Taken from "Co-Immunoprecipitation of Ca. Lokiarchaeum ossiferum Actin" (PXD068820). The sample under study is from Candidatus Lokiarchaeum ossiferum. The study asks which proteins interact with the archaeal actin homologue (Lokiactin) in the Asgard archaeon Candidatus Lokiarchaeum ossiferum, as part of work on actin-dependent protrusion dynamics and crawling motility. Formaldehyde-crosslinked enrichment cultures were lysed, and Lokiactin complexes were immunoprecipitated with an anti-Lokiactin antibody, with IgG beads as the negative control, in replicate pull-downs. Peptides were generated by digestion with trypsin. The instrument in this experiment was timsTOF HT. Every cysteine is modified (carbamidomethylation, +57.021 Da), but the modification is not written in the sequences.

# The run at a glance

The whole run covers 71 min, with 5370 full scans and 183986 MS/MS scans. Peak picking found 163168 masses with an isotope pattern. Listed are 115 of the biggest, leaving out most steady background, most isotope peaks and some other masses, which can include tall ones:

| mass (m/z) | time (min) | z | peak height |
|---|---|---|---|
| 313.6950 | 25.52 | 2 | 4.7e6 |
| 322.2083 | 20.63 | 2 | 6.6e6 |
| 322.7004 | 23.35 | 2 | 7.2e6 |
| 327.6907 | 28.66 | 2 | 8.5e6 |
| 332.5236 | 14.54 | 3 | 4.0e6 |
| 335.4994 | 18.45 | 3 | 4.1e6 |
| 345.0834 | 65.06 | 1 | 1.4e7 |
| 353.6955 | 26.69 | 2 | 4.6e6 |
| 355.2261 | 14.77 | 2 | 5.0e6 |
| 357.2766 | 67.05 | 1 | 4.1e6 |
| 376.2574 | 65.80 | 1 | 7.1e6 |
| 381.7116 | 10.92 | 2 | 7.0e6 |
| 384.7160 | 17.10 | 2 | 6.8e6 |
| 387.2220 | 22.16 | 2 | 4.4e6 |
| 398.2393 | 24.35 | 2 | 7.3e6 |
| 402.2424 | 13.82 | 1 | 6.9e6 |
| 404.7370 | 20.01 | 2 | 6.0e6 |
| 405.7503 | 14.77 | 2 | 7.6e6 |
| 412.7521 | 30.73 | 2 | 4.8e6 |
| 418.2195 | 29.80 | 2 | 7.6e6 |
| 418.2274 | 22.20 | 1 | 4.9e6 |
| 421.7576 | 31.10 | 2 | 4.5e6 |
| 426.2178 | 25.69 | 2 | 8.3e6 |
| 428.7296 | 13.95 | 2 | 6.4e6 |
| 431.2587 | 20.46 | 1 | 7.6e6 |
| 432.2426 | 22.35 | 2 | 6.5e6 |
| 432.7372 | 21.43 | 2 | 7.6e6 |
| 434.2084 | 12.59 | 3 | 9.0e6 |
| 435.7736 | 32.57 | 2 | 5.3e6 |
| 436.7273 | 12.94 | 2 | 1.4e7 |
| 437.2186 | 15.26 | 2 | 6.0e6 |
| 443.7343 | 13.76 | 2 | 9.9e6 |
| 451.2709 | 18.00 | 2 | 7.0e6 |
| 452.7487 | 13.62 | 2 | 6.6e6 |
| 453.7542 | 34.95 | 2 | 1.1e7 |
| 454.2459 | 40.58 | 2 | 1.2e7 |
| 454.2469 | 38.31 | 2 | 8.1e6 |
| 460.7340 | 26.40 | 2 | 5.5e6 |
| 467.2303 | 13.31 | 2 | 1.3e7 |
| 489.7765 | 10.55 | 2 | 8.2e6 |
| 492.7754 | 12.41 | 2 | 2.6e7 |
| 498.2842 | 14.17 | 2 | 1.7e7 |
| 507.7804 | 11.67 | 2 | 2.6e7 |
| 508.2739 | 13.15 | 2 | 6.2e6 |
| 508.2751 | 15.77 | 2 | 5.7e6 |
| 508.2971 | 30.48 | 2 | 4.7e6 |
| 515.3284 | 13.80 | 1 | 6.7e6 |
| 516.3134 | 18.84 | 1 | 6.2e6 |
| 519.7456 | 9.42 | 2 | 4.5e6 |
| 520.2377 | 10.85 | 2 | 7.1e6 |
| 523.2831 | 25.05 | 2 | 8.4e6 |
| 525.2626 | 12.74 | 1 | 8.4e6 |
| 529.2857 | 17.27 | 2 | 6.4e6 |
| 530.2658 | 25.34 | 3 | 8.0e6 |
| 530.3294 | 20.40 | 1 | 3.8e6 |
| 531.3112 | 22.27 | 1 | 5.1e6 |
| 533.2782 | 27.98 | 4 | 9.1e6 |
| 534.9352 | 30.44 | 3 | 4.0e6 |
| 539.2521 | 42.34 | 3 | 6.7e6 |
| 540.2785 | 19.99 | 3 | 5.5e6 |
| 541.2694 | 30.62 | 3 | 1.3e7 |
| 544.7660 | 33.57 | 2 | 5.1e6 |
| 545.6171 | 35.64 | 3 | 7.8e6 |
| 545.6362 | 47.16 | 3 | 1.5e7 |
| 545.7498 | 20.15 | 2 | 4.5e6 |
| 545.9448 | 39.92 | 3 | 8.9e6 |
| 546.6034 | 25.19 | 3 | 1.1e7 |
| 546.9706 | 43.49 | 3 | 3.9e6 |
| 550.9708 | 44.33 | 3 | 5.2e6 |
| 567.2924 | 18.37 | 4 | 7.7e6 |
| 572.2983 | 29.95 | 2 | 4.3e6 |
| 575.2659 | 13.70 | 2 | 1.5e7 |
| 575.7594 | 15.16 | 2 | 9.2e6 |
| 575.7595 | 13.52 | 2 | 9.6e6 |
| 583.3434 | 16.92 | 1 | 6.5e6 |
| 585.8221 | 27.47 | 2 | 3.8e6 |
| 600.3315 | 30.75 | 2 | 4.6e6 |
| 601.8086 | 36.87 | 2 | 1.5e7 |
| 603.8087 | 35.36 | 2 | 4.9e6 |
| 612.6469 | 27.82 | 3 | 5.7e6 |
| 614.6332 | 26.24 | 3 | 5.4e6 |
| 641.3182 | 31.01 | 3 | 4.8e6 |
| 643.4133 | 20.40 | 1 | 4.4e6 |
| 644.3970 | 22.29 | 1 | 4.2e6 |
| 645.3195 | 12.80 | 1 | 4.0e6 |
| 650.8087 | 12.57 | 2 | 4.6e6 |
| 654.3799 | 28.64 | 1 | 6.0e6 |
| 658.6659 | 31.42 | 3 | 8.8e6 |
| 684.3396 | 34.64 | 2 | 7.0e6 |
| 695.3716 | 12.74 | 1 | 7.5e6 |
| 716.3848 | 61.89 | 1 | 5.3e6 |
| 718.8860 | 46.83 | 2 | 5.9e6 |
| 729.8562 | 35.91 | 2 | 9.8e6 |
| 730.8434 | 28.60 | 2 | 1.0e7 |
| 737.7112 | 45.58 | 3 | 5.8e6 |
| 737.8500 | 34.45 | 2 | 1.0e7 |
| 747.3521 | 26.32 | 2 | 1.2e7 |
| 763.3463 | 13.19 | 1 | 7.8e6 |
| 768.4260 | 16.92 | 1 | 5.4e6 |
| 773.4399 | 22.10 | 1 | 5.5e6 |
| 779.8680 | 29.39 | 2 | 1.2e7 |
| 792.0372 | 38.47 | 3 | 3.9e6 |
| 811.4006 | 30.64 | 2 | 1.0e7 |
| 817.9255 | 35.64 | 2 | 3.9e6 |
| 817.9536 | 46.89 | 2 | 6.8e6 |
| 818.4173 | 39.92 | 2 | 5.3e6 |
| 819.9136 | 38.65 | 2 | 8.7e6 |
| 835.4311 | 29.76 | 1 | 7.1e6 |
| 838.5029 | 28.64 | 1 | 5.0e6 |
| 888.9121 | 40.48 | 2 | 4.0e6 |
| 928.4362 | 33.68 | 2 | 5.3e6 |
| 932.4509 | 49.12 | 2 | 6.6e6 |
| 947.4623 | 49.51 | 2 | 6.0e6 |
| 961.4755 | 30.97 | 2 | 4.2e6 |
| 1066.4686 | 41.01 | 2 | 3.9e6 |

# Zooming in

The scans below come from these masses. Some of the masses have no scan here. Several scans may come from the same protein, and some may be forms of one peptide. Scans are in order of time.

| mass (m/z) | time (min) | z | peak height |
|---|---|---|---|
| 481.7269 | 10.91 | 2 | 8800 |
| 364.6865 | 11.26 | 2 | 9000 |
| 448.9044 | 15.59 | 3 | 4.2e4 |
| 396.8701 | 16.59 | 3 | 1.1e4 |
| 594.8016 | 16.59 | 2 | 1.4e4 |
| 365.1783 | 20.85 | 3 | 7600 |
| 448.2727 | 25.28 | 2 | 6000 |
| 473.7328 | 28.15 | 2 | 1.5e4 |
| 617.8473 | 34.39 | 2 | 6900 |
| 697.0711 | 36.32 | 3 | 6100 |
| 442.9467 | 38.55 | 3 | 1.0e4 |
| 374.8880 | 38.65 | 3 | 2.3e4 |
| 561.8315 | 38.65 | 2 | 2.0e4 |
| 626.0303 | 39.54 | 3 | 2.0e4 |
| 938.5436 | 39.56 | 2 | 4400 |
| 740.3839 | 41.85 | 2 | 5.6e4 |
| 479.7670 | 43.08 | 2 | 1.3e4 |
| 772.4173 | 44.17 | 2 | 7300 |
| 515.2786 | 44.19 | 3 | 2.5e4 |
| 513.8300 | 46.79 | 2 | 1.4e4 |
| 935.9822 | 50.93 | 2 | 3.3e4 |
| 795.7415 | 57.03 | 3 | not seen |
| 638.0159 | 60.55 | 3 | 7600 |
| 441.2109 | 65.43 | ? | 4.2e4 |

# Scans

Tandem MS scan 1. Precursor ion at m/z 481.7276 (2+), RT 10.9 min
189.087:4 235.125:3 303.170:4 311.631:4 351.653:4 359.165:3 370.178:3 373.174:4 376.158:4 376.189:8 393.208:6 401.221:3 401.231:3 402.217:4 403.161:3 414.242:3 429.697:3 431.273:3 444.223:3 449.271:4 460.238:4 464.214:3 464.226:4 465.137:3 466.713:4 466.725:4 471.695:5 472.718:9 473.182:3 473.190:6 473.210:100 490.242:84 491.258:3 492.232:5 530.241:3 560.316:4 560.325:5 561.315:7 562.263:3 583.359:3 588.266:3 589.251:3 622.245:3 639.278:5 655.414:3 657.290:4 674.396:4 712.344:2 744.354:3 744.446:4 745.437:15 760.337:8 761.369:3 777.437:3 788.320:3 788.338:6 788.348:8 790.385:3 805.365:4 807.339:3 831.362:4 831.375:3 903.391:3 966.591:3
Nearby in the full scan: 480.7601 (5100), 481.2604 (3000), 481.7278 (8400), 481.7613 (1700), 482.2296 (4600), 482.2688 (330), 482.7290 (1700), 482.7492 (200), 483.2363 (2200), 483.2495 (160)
Ion assignments: -
Rank 1: unknown

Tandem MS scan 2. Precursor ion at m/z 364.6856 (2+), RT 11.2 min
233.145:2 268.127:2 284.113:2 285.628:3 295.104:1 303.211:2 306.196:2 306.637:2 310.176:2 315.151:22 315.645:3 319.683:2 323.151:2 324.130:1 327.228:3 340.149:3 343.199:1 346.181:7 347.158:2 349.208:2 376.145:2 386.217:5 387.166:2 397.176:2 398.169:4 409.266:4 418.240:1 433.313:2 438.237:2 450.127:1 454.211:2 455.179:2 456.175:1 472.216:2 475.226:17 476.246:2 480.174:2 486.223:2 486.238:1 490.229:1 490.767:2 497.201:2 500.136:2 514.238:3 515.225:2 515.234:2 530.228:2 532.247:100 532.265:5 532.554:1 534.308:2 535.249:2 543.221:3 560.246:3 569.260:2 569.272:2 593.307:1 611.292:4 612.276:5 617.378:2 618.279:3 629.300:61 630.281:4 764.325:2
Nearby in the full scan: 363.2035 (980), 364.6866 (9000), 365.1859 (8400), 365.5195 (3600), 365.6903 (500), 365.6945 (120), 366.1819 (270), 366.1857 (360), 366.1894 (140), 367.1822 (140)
Ion assignments: 346.181 [y3 +NGR] | 475.226 [y4 +E] | 532.247 [y5 +G] | 629.300 [y6 +P] | 315.151 [y6(2+)] | 514.238 [y5-H2O] | 515.225 [y5-NH3] | 611.292 [y6-H2O] | 612.276 [y6-NH3] | 306.637 [y6-NH3(2+)] | 398.169 [internal-PGEN]
Rank 1: VPGENGR
Estimated probability: 90%

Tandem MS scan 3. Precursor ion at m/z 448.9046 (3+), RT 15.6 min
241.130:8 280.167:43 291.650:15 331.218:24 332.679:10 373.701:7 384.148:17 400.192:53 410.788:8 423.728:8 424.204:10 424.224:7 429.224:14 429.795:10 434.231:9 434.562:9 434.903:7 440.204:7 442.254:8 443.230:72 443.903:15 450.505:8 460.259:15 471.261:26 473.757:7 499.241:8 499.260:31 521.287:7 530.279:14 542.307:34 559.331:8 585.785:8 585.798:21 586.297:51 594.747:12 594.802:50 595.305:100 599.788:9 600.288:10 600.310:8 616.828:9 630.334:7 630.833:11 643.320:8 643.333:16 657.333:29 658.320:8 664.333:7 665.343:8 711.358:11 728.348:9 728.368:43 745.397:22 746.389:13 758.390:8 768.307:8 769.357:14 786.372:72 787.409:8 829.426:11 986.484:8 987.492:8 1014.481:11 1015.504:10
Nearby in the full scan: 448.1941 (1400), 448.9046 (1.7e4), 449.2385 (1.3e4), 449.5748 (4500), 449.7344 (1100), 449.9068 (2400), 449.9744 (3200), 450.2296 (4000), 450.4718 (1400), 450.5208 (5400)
Ion assignments: 331.218 [y2 +RR] | 460.259 [y3 +E] | 559.331 [y4 +V] | 280.167 [y4(2+)] | 745.397 [y6 +GE] | 423.728 [y7(2+) +T] | 530.279 [y9(2+) +NV] | 594.802 [y10(2+) +E] | 400.192 [b3 +REN] | 499.260 [b4 +V] | 600.310 [b5 +T] | 657.333 [b6 +G] | 786.372 [b7 +E] | 443.230 [b8(2+) +V] | 1014.481 [b9 +E] | 585.798 [b10(2+) +R] | 442.254 [y3-H2O] | 542.307 [y4-NH3] | 728.368 [y6-NH3] | 829.426 [y7-NH3] | 586.297 [y10-NH3(2+)] | 241.130 [b4-H2O(2+)] | 291.650 [b5-H2O(2+)] | 769.357 [b7-NH3] | 499.241 [b9-NH3(2+)] | 986.484 [a9] | 987.492 [a9 iso1]
Rank 1: RENVTGEVERR
Estimated probability: 99%

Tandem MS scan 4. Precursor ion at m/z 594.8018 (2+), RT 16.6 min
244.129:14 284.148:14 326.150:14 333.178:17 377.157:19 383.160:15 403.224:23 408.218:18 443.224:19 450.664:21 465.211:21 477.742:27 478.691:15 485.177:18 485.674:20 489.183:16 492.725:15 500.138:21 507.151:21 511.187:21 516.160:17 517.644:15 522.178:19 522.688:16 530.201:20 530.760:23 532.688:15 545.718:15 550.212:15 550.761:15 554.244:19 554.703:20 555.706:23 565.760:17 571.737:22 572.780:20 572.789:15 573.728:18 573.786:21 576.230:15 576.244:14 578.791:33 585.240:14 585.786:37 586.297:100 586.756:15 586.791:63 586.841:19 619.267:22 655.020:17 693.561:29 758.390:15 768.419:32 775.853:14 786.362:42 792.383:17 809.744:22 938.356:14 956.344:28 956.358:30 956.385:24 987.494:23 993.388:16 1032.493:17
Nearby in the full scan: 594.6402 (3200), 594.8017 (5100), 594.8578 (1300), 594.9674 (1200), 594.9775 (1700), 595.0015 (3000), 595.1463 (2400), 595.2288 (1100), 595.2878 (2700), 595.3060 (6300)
Compared with scan 3, this peptide measures about 156.10 Da lighter. Recurring here: that scan's b7 and b8(2+). Moved by the same mass: that scan's y4 to 403.224 (y3 here).
Ion assignments: 403.224 [y3 +VER] | 1032.493 [y9] | 786.362 [b7] | 443.224 [b8(2+) +V] | 383.160 [b3-NH3] | 585.786 [p-H2O(2+)] | 586.297 [p-NH3(2+)]
Rank 1: RENVTGEVER
Estimated probability: 80%

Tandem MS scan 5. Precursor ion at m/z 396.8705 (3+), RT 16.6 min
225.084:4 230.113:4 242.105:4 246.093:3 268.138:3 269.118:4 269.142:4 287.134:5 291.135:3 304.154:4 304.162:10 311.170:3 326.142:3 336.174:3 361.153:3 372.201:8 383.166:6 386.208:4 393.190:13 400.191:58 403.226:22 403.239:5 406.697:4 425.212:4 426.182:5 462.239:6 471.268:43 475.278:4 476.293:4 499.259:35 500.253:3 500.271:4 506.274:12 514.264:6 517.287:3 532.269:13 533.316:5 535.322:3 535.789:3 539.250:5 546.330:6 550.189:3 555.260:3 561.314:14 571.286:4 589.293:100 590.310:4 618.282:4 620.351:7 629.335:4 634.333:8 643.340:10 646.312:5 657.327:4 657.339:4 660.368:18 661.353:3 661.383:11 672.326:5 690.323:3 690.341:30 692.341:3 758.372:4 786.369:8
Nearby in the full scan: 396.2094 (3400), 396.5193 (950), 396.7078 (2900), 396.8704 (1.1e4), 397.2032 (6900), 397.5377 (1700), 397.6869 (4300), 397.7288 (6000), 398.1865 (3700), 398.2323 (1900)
Relative to scan 3, the neutral mass is about 156.10 Da lighter. Recurring here: that scan's b3, b4, b6 and b7. Shifted by that mass: scan 3's y3 to 304.162 (y2 here), y4 to 403.226 (y3 here), y6 to 589.293 (y5 here).
Ion assignments: 304.162 [y2 +ER] | 403.226 [y3 +V] | 532.269 [y4 +E] | 589.293 [y5 +G] | 690.341 [y6 +T] | 400.191 [b3 +REN] | 499.259 [b4 +V] | 657.327 [b6 +TG] | 786.369 [b7 +E] | 287.134 [y2-NH3] | 514.264 [y4-H2O] | 571.286 [y5-H2O] | 672.326 [y6-H2O] | 268.138 [b2-H2O] | 383.166 [b3-NH3] | 372.201 [a3] | 471.268 [a4] | 629.335 [a6] | 758.372 [a7]
Rank 1: RENVTGEVER
Estimated probability: 99%

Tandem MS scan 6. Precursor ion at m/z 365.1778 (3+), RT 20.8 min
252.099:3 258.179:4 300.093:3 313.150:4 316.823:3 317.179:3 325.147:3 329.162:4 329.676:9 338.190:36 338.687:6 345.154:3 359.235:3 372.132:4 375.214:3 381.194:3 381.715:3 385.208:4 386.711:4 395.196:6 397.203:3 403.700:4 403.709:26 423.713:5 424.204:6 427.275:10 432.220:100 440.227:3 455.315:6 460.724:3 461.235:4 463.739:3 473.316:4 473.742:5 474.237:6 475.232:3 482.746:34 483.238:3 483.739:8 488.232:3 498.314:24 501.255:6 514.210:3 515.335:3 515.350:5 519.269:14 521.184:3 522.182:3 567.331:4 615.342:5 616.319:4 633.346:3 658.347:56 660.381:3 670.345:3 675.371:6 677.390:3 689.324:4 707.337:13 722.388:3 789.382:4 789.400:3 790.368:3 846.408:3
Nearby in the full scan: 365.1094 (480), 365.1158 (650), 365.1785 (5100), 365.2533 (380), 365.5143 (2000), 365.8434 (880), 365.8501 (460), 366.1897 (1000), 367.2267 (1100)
Ion assignments: 675.371 [y5] | 338.190 [y5(2+)] | 403.709 [y6(2+) +M] | 432.220 [y7(2+) +G] | 482.746 [y8(2+) +T] | 427.275 [y3-NH3] | 498.314 [y4-NH3] | 658.347 [y5-NH3] | 329.676 [y5-NH3(2+)] | 789.382 [y6-NH3] | 395.196 [y6-NH3(2+)] | 846.408 [y7-NH3] | 473.742 [y8-H2O(2+)]
Rank 1: ETGMCALRR
Estimated probability: 99%

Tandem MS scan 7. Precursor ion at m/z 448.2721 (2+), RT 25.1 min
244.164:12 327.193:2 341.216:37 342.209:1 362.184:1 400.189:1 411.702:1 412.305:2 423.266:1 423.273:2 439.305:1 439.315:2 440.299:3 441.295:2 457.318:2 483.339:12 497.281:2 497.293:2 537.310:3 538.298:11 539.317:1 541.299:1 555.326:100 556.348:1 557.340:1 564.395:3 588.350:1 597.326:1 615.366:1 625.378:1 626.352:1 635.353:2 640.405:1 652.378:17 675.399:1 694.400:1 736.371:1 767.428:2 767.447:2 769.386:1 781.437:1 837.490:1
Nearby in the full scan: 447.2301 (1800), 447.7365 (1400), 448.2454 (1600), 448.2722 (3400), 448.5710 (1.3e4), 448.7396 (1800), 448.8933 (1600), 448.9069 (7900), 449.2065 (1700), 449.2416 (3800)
Ion assignments: 244.164 [y2 +PK] | 341.216 [y3 +P] | 626.352 [y6 +GID] | 440.299 [b4] | 555.326 [b5 +D] | 652.378 [b6 +P] | 423.273 [b4-NH3] | 537.310 [b5-H2O] | 538.298 [b5-NH3] | 635.353 [b6-NH3] | 412.305 [a4]
Rank 1: RLGIDPPK
Estimated probability: 98%

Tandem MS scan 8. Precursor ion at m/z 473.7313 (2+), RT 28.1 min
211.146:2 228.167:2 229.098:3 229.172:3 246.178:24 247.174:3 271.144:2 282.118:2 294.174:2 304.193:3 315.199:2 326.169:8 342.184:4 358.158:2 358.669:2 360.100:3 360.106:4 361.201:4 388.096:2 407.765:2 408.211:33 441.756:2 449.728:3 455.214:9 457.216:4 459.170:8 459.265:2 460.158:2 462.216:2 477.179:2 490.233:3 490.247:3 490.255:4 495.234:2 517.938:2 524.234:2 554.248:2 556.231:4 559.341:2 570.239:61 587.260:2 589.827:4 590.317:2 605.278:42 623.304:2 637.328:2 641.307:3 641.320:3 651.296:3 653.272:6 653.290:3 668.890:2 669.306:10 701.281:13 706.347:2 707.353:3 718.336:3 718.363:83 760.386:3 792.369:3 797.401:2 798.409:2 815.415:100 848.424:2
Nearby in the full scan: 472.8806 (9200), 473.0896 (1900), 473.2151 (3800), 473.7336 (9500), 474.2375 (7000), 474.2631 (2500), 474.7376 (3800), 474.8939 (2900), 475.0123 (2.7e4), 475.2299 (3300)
Ion assignments: 246.178 [y2 +VK] | 490.247 [y4 +ED] | 605.278 [y5 +D] | 718.363 [y6 +L] | 815.415 [y7 +P] | 408.211 [y7(2+)] | 229.098 [b2 +MP] | 342.184 [b3 +L] | 457.216 [b4 +D] | 701.281 [b6 +ED] | 587.260 [y5-H2O] | 797.401 [y7-H2O] | 326.169 [internal-PLD] | 358.158 [internal-LDE] | 360.106 [internal-DED] | 455.214 [internal-PLDE] | 459.170 [internal-DEDV] | 570.239 [internal-PLDED] | 669.306 [internal-PLDEDV]
Rank 1: MPLDEDVK
Estimated probability: 99%

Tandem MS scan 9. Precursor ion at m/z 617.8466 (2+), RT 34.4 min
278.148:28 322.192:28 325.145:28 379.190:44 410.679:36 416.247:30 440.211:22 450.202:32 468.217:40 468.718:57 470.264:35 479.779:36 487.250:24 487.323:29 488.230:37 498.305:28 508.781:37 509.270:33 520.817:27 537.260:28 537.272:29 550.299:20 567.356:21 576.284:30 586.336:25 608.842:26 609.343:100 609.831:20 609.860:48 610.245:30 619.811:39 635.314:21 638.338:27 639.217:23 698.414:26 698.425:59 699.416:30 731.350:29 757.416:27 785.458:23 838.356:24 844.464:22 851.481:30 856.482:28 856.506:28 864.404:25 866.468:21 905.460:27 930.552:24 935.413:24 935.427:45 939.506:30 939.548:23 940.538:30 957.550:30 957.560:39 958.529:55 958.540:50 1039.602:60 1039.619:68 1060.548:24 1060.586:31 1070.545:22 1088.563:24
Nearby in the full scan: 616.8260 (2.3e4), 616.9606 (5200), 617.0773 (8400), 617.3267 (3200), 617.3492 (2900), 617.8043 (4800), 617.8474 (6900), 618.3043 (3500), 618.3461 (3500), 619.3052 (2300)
Ion assignments: 278.148 [y2 +MK] | 537.272 [y5 +SAT] | 698.414 [b6] | 785.458 [b7 +S] | 856.482 [b8 +A] | 957.550 [b9 +T] | 1088.563 [b10 +M] | 508.781 [y9-H2O(2+)] | 509.270 [y9-NH3(2+)] | 939.506 [b9-H2O] | 470.264 [b9-H2O(2+)] | 1070.545 [b10-H2O] | 608.842 [p-H2O(2+)] | 609.343 [p-NH3(2+)]
Rank 1: SIIRLDSATMK
Estimated probability: 45%

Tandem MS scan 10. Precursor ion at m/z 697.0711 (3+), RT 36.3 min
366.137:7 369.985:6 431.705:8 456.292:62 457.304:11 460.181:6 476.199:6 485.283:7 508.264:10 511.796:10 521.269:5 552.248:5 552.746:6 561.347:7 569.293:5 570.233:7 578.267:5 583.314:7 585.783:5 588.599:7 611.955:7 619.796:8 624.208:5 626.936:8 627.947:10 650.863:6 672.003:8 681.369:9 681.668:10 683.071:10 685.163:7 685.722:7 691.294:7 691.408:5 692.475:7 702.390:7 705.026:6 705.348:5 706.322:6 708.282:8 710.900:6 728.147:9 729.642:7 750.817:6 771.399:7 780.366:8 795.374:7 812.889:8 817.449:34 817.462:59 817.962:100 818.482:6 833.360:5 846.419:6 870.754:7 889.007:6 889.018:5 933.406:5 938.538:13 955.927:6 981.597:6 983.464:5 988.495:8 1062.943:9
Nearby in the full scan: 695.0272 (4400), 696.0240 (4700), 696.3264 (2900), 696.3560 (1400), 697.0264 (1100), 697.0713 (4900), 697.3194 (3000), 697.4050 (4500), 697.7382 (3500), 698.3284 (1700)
Ion assignments: 456.292 [y4] | 889.007 [y17(2+)] | 938.538 [y18(2+) +V] | 981.597 [b10] | 817.462 [b16(2+)] | 817.962 [b16(2+) iso1]
Rank 1: GRVVIIGATNRPNAVDPALR
Estimated probability: 60%

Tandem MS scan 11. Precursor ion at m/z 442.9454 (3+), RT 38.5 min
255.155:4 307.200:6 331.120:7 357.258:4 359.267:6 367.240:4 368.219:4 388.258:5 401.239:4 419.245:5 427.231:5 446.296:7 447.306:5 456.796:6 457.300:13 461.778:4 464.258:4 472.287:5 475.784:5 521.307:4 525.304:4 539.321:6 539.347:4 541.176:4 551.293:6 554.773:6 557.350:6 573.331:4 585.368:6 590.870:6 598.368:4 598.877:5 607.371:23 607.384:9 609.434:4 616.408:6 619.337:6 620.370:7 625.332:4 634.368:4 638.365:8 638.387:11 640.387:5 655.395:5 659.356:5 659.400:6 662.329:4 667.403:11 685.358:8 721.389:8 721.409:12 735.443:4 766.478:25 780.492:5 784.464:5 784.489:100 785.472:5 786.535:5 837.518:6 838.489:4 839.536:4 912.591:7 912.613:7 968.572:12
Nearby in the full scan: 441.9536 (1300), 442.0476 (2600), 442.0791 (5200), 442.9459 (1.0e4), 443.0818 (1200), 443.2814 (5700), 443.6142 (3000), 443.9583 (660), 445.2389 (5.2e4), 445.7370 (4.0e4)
Ion assignments: 359.267 [y3 +LVK] | 446.296 [y4 +S] | 616.408 [y6 +GI] | 784.489 [y8 +PA] | 912.591 [y9 +K] | 456.796 [y9(2+)] | 607.384 [y12(2+) +TSI] | 968.572 [b10] | 590.870 [b12(2+) +LV] | 766.478 [y8-H2O] | 598.368 [y12-H2O(2+)] | 598.877 [y12-NH3(2+)] | 475.784 [b10-H2O(2+)] | 539.321 [internal-PAGISL]
Rank 1: ITSIKPAGISLVK
Estimated probability: 98%

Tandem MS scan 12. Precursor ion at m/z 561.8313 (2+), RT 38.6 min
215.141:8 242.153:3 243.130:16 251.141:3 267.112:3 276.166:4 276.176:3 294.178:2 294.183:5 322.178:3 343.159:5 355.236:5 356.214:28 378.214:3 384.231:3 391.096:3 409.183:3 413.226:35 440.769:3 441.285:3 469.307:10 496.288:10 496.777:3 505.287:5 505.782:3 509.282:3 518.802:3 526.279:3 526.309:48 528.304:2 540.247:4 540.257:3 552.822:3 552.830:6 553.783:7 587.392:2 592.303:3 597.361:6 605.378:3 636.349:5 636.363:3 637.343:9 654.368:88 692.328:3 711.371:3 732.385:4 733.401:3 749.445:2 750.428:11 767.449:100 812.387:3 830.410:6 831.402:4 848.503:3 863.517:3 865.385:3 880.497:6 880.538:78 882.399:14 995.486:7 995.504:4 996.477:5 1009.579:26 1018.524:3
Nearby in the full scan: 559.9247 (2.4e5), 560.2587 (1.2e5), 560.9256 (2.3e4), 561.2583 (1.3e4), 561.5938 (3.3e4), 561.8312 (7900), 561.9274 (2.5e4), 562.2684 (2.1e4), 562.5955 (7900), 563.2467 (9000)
Ion assignments: 276.166 [y2 +TR] | 413.226 [y3 +H] | 526.309 [y4 +I] | 654.368 [y5 +Q] | 767.449 [y6 +L] | 384.231 [y6(2+)] | 880.538 [y7 +I] | 440.769 [y7(2+)] | 1009.579 [y8 +E] | 505.287 [y8(2+)] | 243.130 [b2 +LE] | 356.214 [b3 +I] | 469.307 [b4 +L] | 597.361 [b5 +Q] | 509.282 [y4-NH3] | 636.363 [y5-H2O] | 637.343 [y5-NH3] | 749.445 [y6-H2O] | 750.428 [y6-NH3] | 863.517 [y7-NH3] | 496.288 [y8-H2O(2+)] | 496.777 [y8-NH3(2+)] | 215.141 [a2] | 552.830 [p-H2O(2+)] | 355.236 [internal-ILQ]
Rank 1: LEILQIHTR
Estimated probability: 99%

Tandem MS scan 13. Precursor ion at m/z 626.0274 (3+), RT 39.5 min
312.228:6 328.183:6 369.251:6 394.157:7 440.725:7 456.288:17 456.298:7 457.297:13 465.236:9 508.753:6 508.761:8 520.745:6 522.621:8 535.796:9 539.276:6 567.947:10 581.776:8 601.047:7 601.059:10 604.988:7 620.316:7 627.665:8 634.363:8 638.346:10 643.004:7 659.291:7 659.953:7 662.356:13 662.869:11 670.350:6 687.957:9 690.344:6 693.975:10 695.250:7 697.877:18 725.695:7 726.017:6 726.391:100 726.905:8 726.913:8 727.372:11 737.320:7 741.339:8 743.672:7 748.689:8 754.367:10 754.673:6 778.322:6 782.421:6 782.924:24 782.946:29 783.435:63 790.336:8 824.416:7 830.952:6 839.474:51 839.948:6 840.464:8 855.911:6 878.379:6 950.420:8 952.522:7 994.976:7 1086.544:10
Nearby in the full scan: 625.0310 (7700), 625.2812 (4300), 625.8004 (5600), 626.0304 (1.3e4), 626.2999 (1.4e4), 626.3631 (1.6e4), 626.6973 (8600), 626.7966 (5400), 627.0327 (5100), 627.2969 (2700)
Ion assignments: 456.288 [y4] | 952.522 [y9] | 662.356 [y12(2+) +TNR] | 697.877 [y13(2+) +A] | 726.391 [y14(2+) +G] | 782.924 [y15(2+) +I] | 839.474 [y16(2+) +I] | 312.228 [b3 +VVI] | 830.952 [y16-NH3(2+)]
Rank 1: VVIIGATNRPNAVDPALR
Estimated probability: 90%

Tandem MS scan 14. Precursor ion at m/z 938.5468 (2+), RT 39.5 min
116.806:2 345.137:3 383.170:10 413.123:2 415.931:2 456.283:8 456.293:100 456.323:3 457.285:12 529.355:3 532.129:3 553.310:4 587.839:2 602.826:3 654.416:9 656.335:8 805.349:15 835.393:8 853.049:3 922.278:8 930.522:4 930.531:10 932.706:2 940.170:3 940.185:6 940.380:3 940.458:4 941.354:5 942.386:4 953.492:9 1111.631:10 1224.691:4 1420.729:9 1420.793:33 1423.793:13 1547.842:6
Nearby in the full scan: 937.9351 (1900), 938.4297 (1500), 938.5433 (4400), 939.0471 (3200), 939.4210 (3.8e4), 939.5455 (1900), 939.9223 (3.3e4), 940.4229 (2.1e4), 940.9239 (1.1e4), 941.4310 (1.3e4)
Ion assignments: 456.293 [y4] | 654.416 [b7] | 1420.793 [b14] | 553.310 [y5-H2O] | 602.826 [y11-H2O(2+)] | 1547.842 [y15-NH3]
Rank 1: VVIIGATNRPNAVDPALR
Estimated probability: 60%

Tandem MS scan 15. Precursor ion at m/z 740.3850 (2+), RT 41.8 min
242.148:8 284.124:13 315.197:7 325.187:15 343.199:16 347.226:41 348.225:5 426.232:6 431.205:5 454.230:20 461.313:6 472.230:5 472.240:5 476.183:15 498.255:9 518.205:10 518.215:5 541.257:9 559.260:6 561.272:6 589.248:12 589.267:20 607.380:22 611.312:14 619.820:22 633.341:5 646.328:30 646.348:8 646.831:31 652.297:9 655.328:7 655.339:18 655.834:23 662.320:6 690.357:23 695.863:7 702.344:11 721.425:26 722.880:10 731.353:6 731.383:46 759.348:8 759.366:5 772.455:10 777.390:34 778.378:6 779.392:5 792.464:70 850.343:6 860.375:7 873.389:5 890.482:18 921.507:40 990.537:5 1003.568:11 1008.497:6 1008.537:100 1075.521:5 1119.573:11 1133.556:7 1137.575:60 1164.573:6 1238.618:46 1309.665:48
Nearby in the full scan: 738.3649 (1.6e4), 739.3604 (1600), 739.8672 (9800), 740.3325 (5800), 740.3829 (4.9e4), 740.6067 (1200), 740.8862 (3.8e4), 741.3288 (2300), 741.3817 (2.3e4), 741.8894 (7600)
Ion assignments: 347.226 [y3 +SIK] | 607.380 [y5 +FI] | 721.425 [y6 +N] | 792.464 [y7 +A] | 921.507 [y8 +E] | 1008.537 [y9 +S] | 1137.575 [y10 +E] | 1238.618 [y11 +T] | 619.820 [y11(2+)] | 1309.665 [y12 +A] | 655.339 [y12(2+)] | 242.148 [b3 +AVA] | 343.199 [b4 +T] | 472.240 [b5 +E] | 759.348 [b8 +SEA] | 873.389 [b9 +N] | 1133.556 [b11 +FI] | 990.537 [y9-H2O] | 1119.573 [y10-H2O] | 611.312 [y11-NH3(2+)] | 646.328 [y12-H2O(2+)] | 646.831 [y12-NH3(2+)] | 695.863 [y13-H2O(2+)] | 325.187 [b4-H2O] | 454.230 [b5-H2O] | 541.257 [b6-H2O] | 731.353 [a8] | 731.383 [p-H2O(2+)]
Rank 1: AVATESEANFISIK
Estimated probability: 99%

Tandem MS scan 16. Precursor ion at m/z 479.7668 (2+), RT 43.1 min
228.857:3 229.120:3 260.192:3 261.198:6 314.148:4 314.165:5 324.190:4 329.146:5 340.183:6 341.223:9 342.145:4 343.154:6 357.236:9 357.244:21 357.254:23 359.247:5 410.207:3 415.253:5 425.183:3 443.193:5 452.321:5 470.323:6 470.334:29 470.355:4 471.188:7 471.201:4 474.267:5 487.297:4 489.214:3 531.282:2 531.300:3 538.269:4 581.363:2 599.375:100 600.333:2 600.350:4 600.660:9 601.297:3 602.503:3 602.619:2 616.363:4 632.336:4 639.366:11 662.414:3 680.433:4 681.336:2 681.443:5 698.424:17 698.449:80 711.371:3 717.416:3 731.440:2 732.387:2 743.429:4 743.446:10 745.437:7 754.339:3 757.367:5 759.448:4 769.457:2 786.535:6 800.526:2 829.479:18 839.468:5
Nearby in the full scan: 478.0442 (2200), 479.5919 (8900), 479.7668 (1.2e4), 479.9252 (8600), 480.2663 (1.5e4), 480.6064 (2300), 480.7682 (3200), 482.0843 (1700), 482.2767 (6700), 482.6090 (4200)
Ion assignments: 260.192 [y2 +LK] | 357.254 [y3 +P] | 470.334 [y4 +L] | 599.375 [y5 +E] | 698.449 [y6 +V] | 829.479 [y7 +M] | 415.253 [y7(2+)] | 452.321 [y4-H2O] | 581.363 [y5-H2O] | 680.433 [y6-H2O] | 342.145 [b3-H2O] | 471.188 [b4-H2O] | 681.336 [b6-H2O] | 229.120 [internal-VE]
Rank 1: EMVELPLK
Estimated probability: 99%

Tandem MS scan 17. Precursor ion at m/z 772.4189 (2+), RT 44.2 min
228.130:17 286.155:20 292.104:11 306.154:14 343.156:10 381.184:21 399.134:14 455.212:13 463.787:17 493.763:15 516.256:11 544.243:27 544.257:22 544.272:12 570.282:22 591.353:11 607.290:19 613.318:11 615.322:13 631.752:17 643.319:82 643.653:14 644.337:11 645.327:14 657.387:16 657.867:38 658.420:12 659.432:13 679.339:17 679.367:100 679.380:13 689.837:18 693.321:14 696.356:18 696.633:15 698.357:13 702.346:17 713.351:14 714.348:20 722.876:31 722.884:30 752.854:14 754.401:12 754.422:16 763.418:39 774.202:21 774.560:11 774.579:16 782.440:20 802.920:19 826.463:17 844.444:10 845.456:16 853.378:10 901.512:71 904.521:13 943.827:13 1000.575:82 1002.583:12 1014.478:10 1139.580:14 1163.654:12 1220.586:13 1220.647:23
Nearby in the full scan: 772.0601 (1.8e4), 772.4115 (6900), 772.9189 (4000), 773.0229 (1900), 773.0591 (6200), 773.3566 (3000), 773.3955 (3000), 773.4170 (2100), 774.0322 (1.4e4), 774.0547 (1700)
Ion assignments: 658.420 [y6] | 901.512 [y9 +GAD] | 1000.575 [y10 +V] | 1163.654 [y11 +Y] | 1220.647 [y12 +G] | 679.367 [y13(2+) +H] | 722.884 [y14(2+) +S] | 381.184 [b4] | 544.257 [b5 +Y] | 643.319 [b6 +V] | 826.463 [y8-H2O] | 306.154 [b3-H2O] | 570.282 [b12-H2O(2+)] | 516.256 [a5] | 615.322 [a6] | 763.418 [p-H2O(2+)]
Rank 1: VSHGYVGADIASLVR
Estimated probability: 99%

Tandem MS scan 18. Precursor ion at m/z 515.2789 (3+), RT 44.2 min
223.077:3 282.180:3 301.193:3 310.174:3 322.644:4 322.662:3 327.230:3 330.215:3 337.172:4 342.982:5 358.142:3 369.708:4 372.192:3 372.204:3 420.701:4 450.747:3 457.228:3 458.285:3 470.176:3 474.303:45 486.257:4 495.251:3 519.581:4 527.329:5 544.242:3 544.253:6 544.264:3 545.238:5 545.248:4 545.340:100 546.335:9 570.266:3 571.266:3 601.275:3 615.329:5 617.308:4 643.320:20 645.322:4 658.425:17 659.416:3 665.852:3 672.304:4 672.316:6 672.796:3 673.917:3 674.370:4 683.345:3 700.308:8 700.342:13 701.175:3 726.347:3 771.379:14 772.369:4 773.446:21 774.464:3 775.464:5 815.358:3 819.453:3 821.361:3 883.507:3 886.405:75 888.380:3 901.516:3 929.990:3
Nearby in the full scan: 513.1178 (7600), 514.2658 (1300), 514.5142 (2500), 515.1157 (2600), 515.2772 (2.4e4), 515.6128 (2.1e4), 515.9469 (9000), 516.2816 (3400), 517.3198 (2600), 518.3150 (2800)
Same neutral mass as scan 17, at another charge and at about the same time. Recurring here: scan 17's b5, b6, y6 and y9.
Ion assignments: 474.303 [y4] | 545.340 [y5 +A] | 658.425 [y6 +I] | 773.446 [y7 +D] | 901.516 [y9 +GA] | 544.253 [b5] | 643.320 [b6 +V] | 700.342 [b7 +G] | 771.379 [b8 +A] | 886.405 [b9 +D] | 527.329 [y5-H2O] | 883.507 [y9-H2O] | 615.329 [a6]
Rank 1: VSHGYVGADIASLVR
Estimated probability: 99%

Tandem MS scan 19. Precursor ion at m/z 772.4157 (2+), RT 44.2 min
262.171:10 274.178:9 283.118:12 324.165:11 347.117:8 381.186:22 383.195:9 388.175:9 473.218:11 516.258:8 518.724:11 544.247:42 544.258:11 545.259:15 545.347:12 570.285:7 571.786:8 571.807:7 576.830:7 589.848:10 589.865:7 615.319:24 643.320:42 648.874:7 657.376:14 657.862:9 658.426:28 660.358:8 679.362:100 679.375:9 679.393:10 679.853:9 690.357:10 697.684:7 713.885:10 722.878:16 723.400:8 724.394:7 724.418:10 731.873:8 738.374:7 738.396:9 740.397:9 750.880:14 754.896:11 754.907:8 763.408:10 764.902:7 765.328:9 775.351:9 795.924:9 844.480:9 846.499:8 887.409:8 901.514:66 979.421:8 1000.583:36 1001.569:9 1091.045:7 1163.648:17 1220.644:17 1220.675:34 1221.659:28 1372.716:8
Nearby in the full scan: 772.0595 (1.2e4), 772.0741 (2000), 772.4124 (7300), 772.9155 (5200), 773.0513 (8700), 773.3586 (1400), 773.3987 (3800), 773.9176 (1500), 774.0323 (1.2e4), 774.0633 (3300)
The same neutral mass as scan 18, at another charge and at about the same time. The peaks in common include that scan's b5, b6, y5, y6 and y9.
Ion assignments: 545.347 [y5] | 658.426 [y6 +I] | 844.480 [y8 +AD] | 901.514 [y9 +G] | 1000.583 [y10 +V] | 1163.648 [y11 +Y] | 1220.675 [y12 +G] | 679.362 [y13(2+) +H] | 722.878 [y14(2+) +S] | 324.165 [b3 +VSH] | 381.186 [b4 +G] | 544.247 [b5 +Y] | 643.320 [b6 +V] | 713.885 [y14-H2O(2+)] | 570.285 [b12-H2O(2+)] | 516.258 [a5] | 763.408 [p-H2O(2+)]
Rank 1: VSHGYVGADIASLVR
Estimated probability: 99%

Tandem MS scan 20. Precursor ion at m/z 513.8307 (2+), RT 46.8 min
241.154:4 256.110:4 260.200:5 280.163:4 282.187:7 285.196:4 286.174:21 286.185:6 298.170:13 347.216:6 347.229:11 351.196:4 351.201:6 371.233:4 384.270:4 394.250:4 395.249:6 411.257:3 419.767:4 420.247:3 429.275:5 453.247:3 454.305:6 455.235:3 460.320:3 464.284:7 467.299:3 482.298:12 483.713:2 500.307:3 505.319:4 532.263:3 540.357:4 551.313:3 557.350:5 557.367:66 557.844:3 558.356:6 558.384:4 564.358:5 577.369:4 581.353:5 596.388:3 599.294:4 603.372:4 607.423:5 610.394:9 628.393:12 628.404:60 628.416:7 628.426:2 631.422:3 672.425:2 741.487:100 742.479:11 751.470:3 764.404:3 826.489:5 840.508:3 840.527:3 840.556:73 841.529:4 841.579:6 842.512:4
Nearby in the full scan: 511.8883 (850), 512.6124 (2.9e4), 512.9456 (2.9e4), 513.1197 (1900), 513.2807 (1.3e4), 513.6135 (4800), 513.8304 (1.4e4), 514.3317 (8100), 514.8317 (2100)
Ion assignments: 260.200 [y2 +LK] | 347.229 [y3 +S] | 557.367 [y5 +PI] | 628.404 [y6 +A] | 741.487 [y7 +L] | 840.556 [y8 +V] | 286.174 [b3 +SVV] | 610.394 [y6-H2O] | 505.319 [p-NH3(2+)]
Rank 1: SVVLAPISLK
Estimated probability: 99%

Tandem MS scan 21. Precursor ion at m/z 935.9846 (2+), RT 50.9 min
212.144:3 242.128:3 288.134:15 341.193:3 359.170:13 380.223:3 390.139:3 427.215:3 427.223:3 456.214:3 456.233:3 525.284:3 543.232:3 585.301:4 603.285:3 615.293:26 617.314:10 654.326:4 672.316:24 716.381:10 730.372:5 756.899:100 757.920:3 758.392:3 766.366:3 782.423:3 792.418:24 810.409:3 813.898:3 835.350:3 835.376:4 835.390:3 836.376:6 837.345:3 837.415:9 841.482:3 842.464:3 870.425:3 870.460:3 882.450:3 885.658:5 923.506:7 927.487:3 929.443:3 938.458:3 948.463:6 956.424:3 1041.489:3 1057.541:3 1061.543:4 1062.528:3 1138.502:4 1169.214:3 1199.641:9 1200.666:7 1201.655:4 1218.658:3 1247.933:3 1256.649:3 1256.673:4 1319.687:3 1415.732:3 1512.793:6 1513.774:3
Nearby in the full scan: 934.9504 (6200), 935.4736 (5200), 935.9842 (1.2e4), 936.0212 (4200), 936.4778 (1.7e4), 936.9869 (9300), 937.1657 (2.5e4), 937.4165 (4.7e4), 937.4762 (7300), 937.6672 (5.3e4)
Ion assignments: 615.293 [y6] | 672.316 [y7 +G] | 835.376 [y8 +Y] | 948.463 [y9 +L] | 1061.543 [y10 +L] | 1415.732 [y14] | 1512.793 [y15 +P] | 756.899 [y15(2+)] | 792.418 [y16(2+) +A] | 870.460 [y18(2+) +GV] | 288.134 [b3 +MGV] | 359.170 [b4 +A] | 456.233 [b5 +P] | 654.326 [b7 +PT] | 810.409 [b9 +GV] | 923.506 [b10 +L] | 1199.641 [b12 +LY] | 1256.673 [b13 +G] | 782.423 [a9]
Rank 1: MGVAPPTGVLLYGPPGCGK
Estimated probability: 99%

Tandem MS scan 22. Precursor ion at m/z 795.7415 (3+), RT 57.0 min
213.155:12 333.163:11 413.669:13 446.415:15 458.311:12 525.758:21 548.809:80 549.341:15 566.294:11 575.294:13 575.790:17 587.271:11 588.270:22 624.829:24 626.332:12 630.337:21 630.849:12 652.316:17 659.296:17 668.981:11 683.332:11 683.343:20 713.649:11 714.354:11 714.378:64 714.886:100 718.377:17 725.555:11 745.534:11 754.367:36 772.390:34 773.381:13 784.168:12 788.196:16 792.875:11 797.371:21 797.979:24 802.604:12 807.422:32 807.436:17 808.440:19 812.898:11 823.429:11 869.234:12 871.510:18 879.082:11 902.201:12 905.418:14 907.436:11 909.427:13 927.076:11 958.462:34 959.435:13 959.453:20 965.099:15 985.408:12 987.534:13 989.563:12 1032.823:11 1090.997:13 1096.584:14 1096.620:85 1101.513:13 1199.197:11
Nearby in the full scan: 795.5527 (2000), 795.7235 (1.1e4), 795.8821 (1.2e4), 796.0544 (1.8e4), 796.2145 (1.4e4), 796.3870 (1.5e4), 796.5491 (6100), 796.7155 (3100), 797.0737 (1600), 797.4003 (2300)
Ion assignments: 458.311 [y4] | 871.510 [y8] | 1096.620 [y10 +PQ] | 548.809 [y10(2+)] | 630.337 [y11(2+) +Y] | 714.378 [y13(2+) +PA] | 807.422 [y14(2+) +W] | 588.270 [b6] | 772.390 [b8 +IA] | 958.462 [b9 +W] | 683.332 [b7-H2O] | 754.367 [b8-H2O]
Rank 1: EQSTAAIAWPAYPQDQGLGIIR
Estimated probability: 90%

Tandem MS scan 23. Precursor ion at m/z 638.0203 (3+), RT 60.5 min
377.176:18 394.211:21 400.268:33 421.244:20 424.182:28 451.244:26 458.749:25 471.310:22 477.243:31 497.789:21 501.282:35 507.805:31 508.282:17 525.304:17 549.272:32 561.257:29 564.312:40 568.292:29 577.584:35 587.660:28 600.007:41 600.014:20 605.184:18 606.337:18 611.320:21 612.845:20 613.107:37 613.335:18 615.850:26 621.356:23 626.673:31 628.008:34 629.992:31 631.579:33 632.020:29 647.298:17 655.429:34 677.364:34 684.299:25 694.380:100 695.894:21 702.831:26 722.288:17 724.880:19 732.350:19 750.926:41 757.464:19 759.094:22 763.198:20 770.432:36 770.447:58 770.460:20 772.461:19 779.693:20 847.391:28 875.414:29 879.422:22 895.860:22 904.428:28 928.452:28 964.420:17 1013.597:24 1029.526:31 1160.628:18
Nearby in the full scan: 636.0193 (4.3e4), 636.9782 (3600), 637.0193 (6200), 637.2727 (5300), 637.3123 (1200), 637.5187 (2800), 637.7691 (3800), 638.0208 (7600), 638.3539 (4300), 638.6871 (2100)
Ion assignments: 400.268 [y3 +PKR] | 471.310 [y4 +A] | 655.429 [y6 +AI] | 770.447 [y7 +D] | 564.312 [y10(2+) +DEI] | 694.380 [y12(2+) +FI] | 750.926 [y13(2+) +I] | 600.007 [y16(3+) +PSI] | 525.304 [b5] | 1029.526 [b9] | 497.789 [y9-H2O(2+)] | 394.211 [b4-H2O] | 508.282 [b5-NH3] | 632.020 [p-H2O(3+)]
Rank 1: NPSIIFIDEIDAIAPKR
Estimated probability: 99%

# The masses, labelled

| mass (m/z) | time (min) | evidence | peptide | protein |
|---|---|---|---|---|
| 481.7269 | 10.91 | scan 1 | unknown | - |
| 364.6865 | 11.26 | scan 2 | VPGENGR | VCP-like ATPase (A0ABY6HW16) |
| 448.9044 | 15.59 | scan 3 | RENVTGEVERR | VCP-like ATPase (A0ABY6HW16) |
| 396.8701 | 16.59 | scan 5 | RENVTGEVER | VCP-like ATPase (A0ABY6HW16) |
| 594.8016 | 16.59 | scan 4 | RENVTGEVER (uncertain) | VCP-like ATPase (A0ABY6HW16), if the peptide is right |
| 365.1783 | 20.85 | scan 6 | ETGMCALRR | VCP-like ATPase (A0ABY6HW16) |
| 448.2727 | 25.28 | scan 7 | RLGIDPPK | VCP-like ATPase (A0ABY6HW16) |
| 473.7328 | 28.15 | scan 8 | MPLDEDVK | VCP-like ATPase (A0ABY6HW16) |
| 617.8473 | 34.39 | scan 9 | SIIRLDSATMK (only a guess) | VCP-like ATPase (A0ABY6HW16), if the peptide is right |
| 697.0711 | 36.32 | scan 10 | GRVVIIGATNRPNAVDPALR (uncertain) | VCP-like ATPase (A0ABY6HW16), if the peptide is right |
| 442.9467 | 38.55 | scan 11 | ITSIKPAGISLVK | VCP-like ATPase (A0ABY6HW16) |
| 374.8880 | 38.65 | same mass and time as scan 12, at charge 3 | LEILQIHTR | VCP-like ATPase (A0ABY6HW16) |
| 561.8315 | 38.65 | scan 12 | LEILQIHTR | VCP-like ATPase (A0ABY6HW16) |
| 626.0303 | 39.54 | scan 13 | VVIIGATNRPNAVDPALR | VCP-like ATPase (A0ABY6HW16) |
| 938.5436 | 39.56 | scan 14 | VVIIGATNRPNAVDPALR (uncertain) | VCP-like ATPase (A0ABY6HW16), if the peptide is right |
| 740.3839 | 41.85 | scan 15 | AVATESEANFISIK | VCP-like ATPase (A0ABY6HW16) |
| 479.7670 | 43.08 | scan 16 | EMVELPLK | VCP-like ATPase (A0ABY6HW16) |
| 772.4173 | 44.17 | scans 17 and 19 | VSHGYVGADIASLVR | VCP-like ATPase (A0ABY6HW16) |
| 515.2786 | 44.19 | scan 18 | VSHGYVGADIASLVR | VCP-like ATPase (A0ABY6HW16) |
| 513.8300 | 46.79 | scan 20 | SVVLAPISLK | VCP-like ATPase (A0ABY6HW16) |
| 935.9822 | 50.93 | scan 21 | MGVAPPTGVLLYGPPGCGK | VCP-like ATPase (A0ABY6HW16) |
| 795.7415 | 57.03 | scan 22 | EQSTAAIAWPAYPQDQGLGIIR | VCP-like ATPase (A0ABY6HW16) |
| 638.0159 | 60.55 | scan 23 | NPSIIFIDEIDAIAPKR | VCP-like ATPase (A0ABY6HW16) |
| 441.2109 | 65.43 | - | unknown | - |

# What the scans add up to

- Scans 2, 3, 5, 6, 7, 8, 11, 12, 13, 15, 16, 17, 18, 19, 20, 21, 22 and 23: 16 peptides of VCP-like ATPase (NEF87_004010, A0ABY6HW16). These scans cover residues 58-79, 108-117, 157-169, 208-215, 222-229, 287-313, 331-348, 361-376, 378-385, 392-415, 496-514 and 520-533 of its 746 residues. Scans 4, 9, 10 and 14 may belong here too.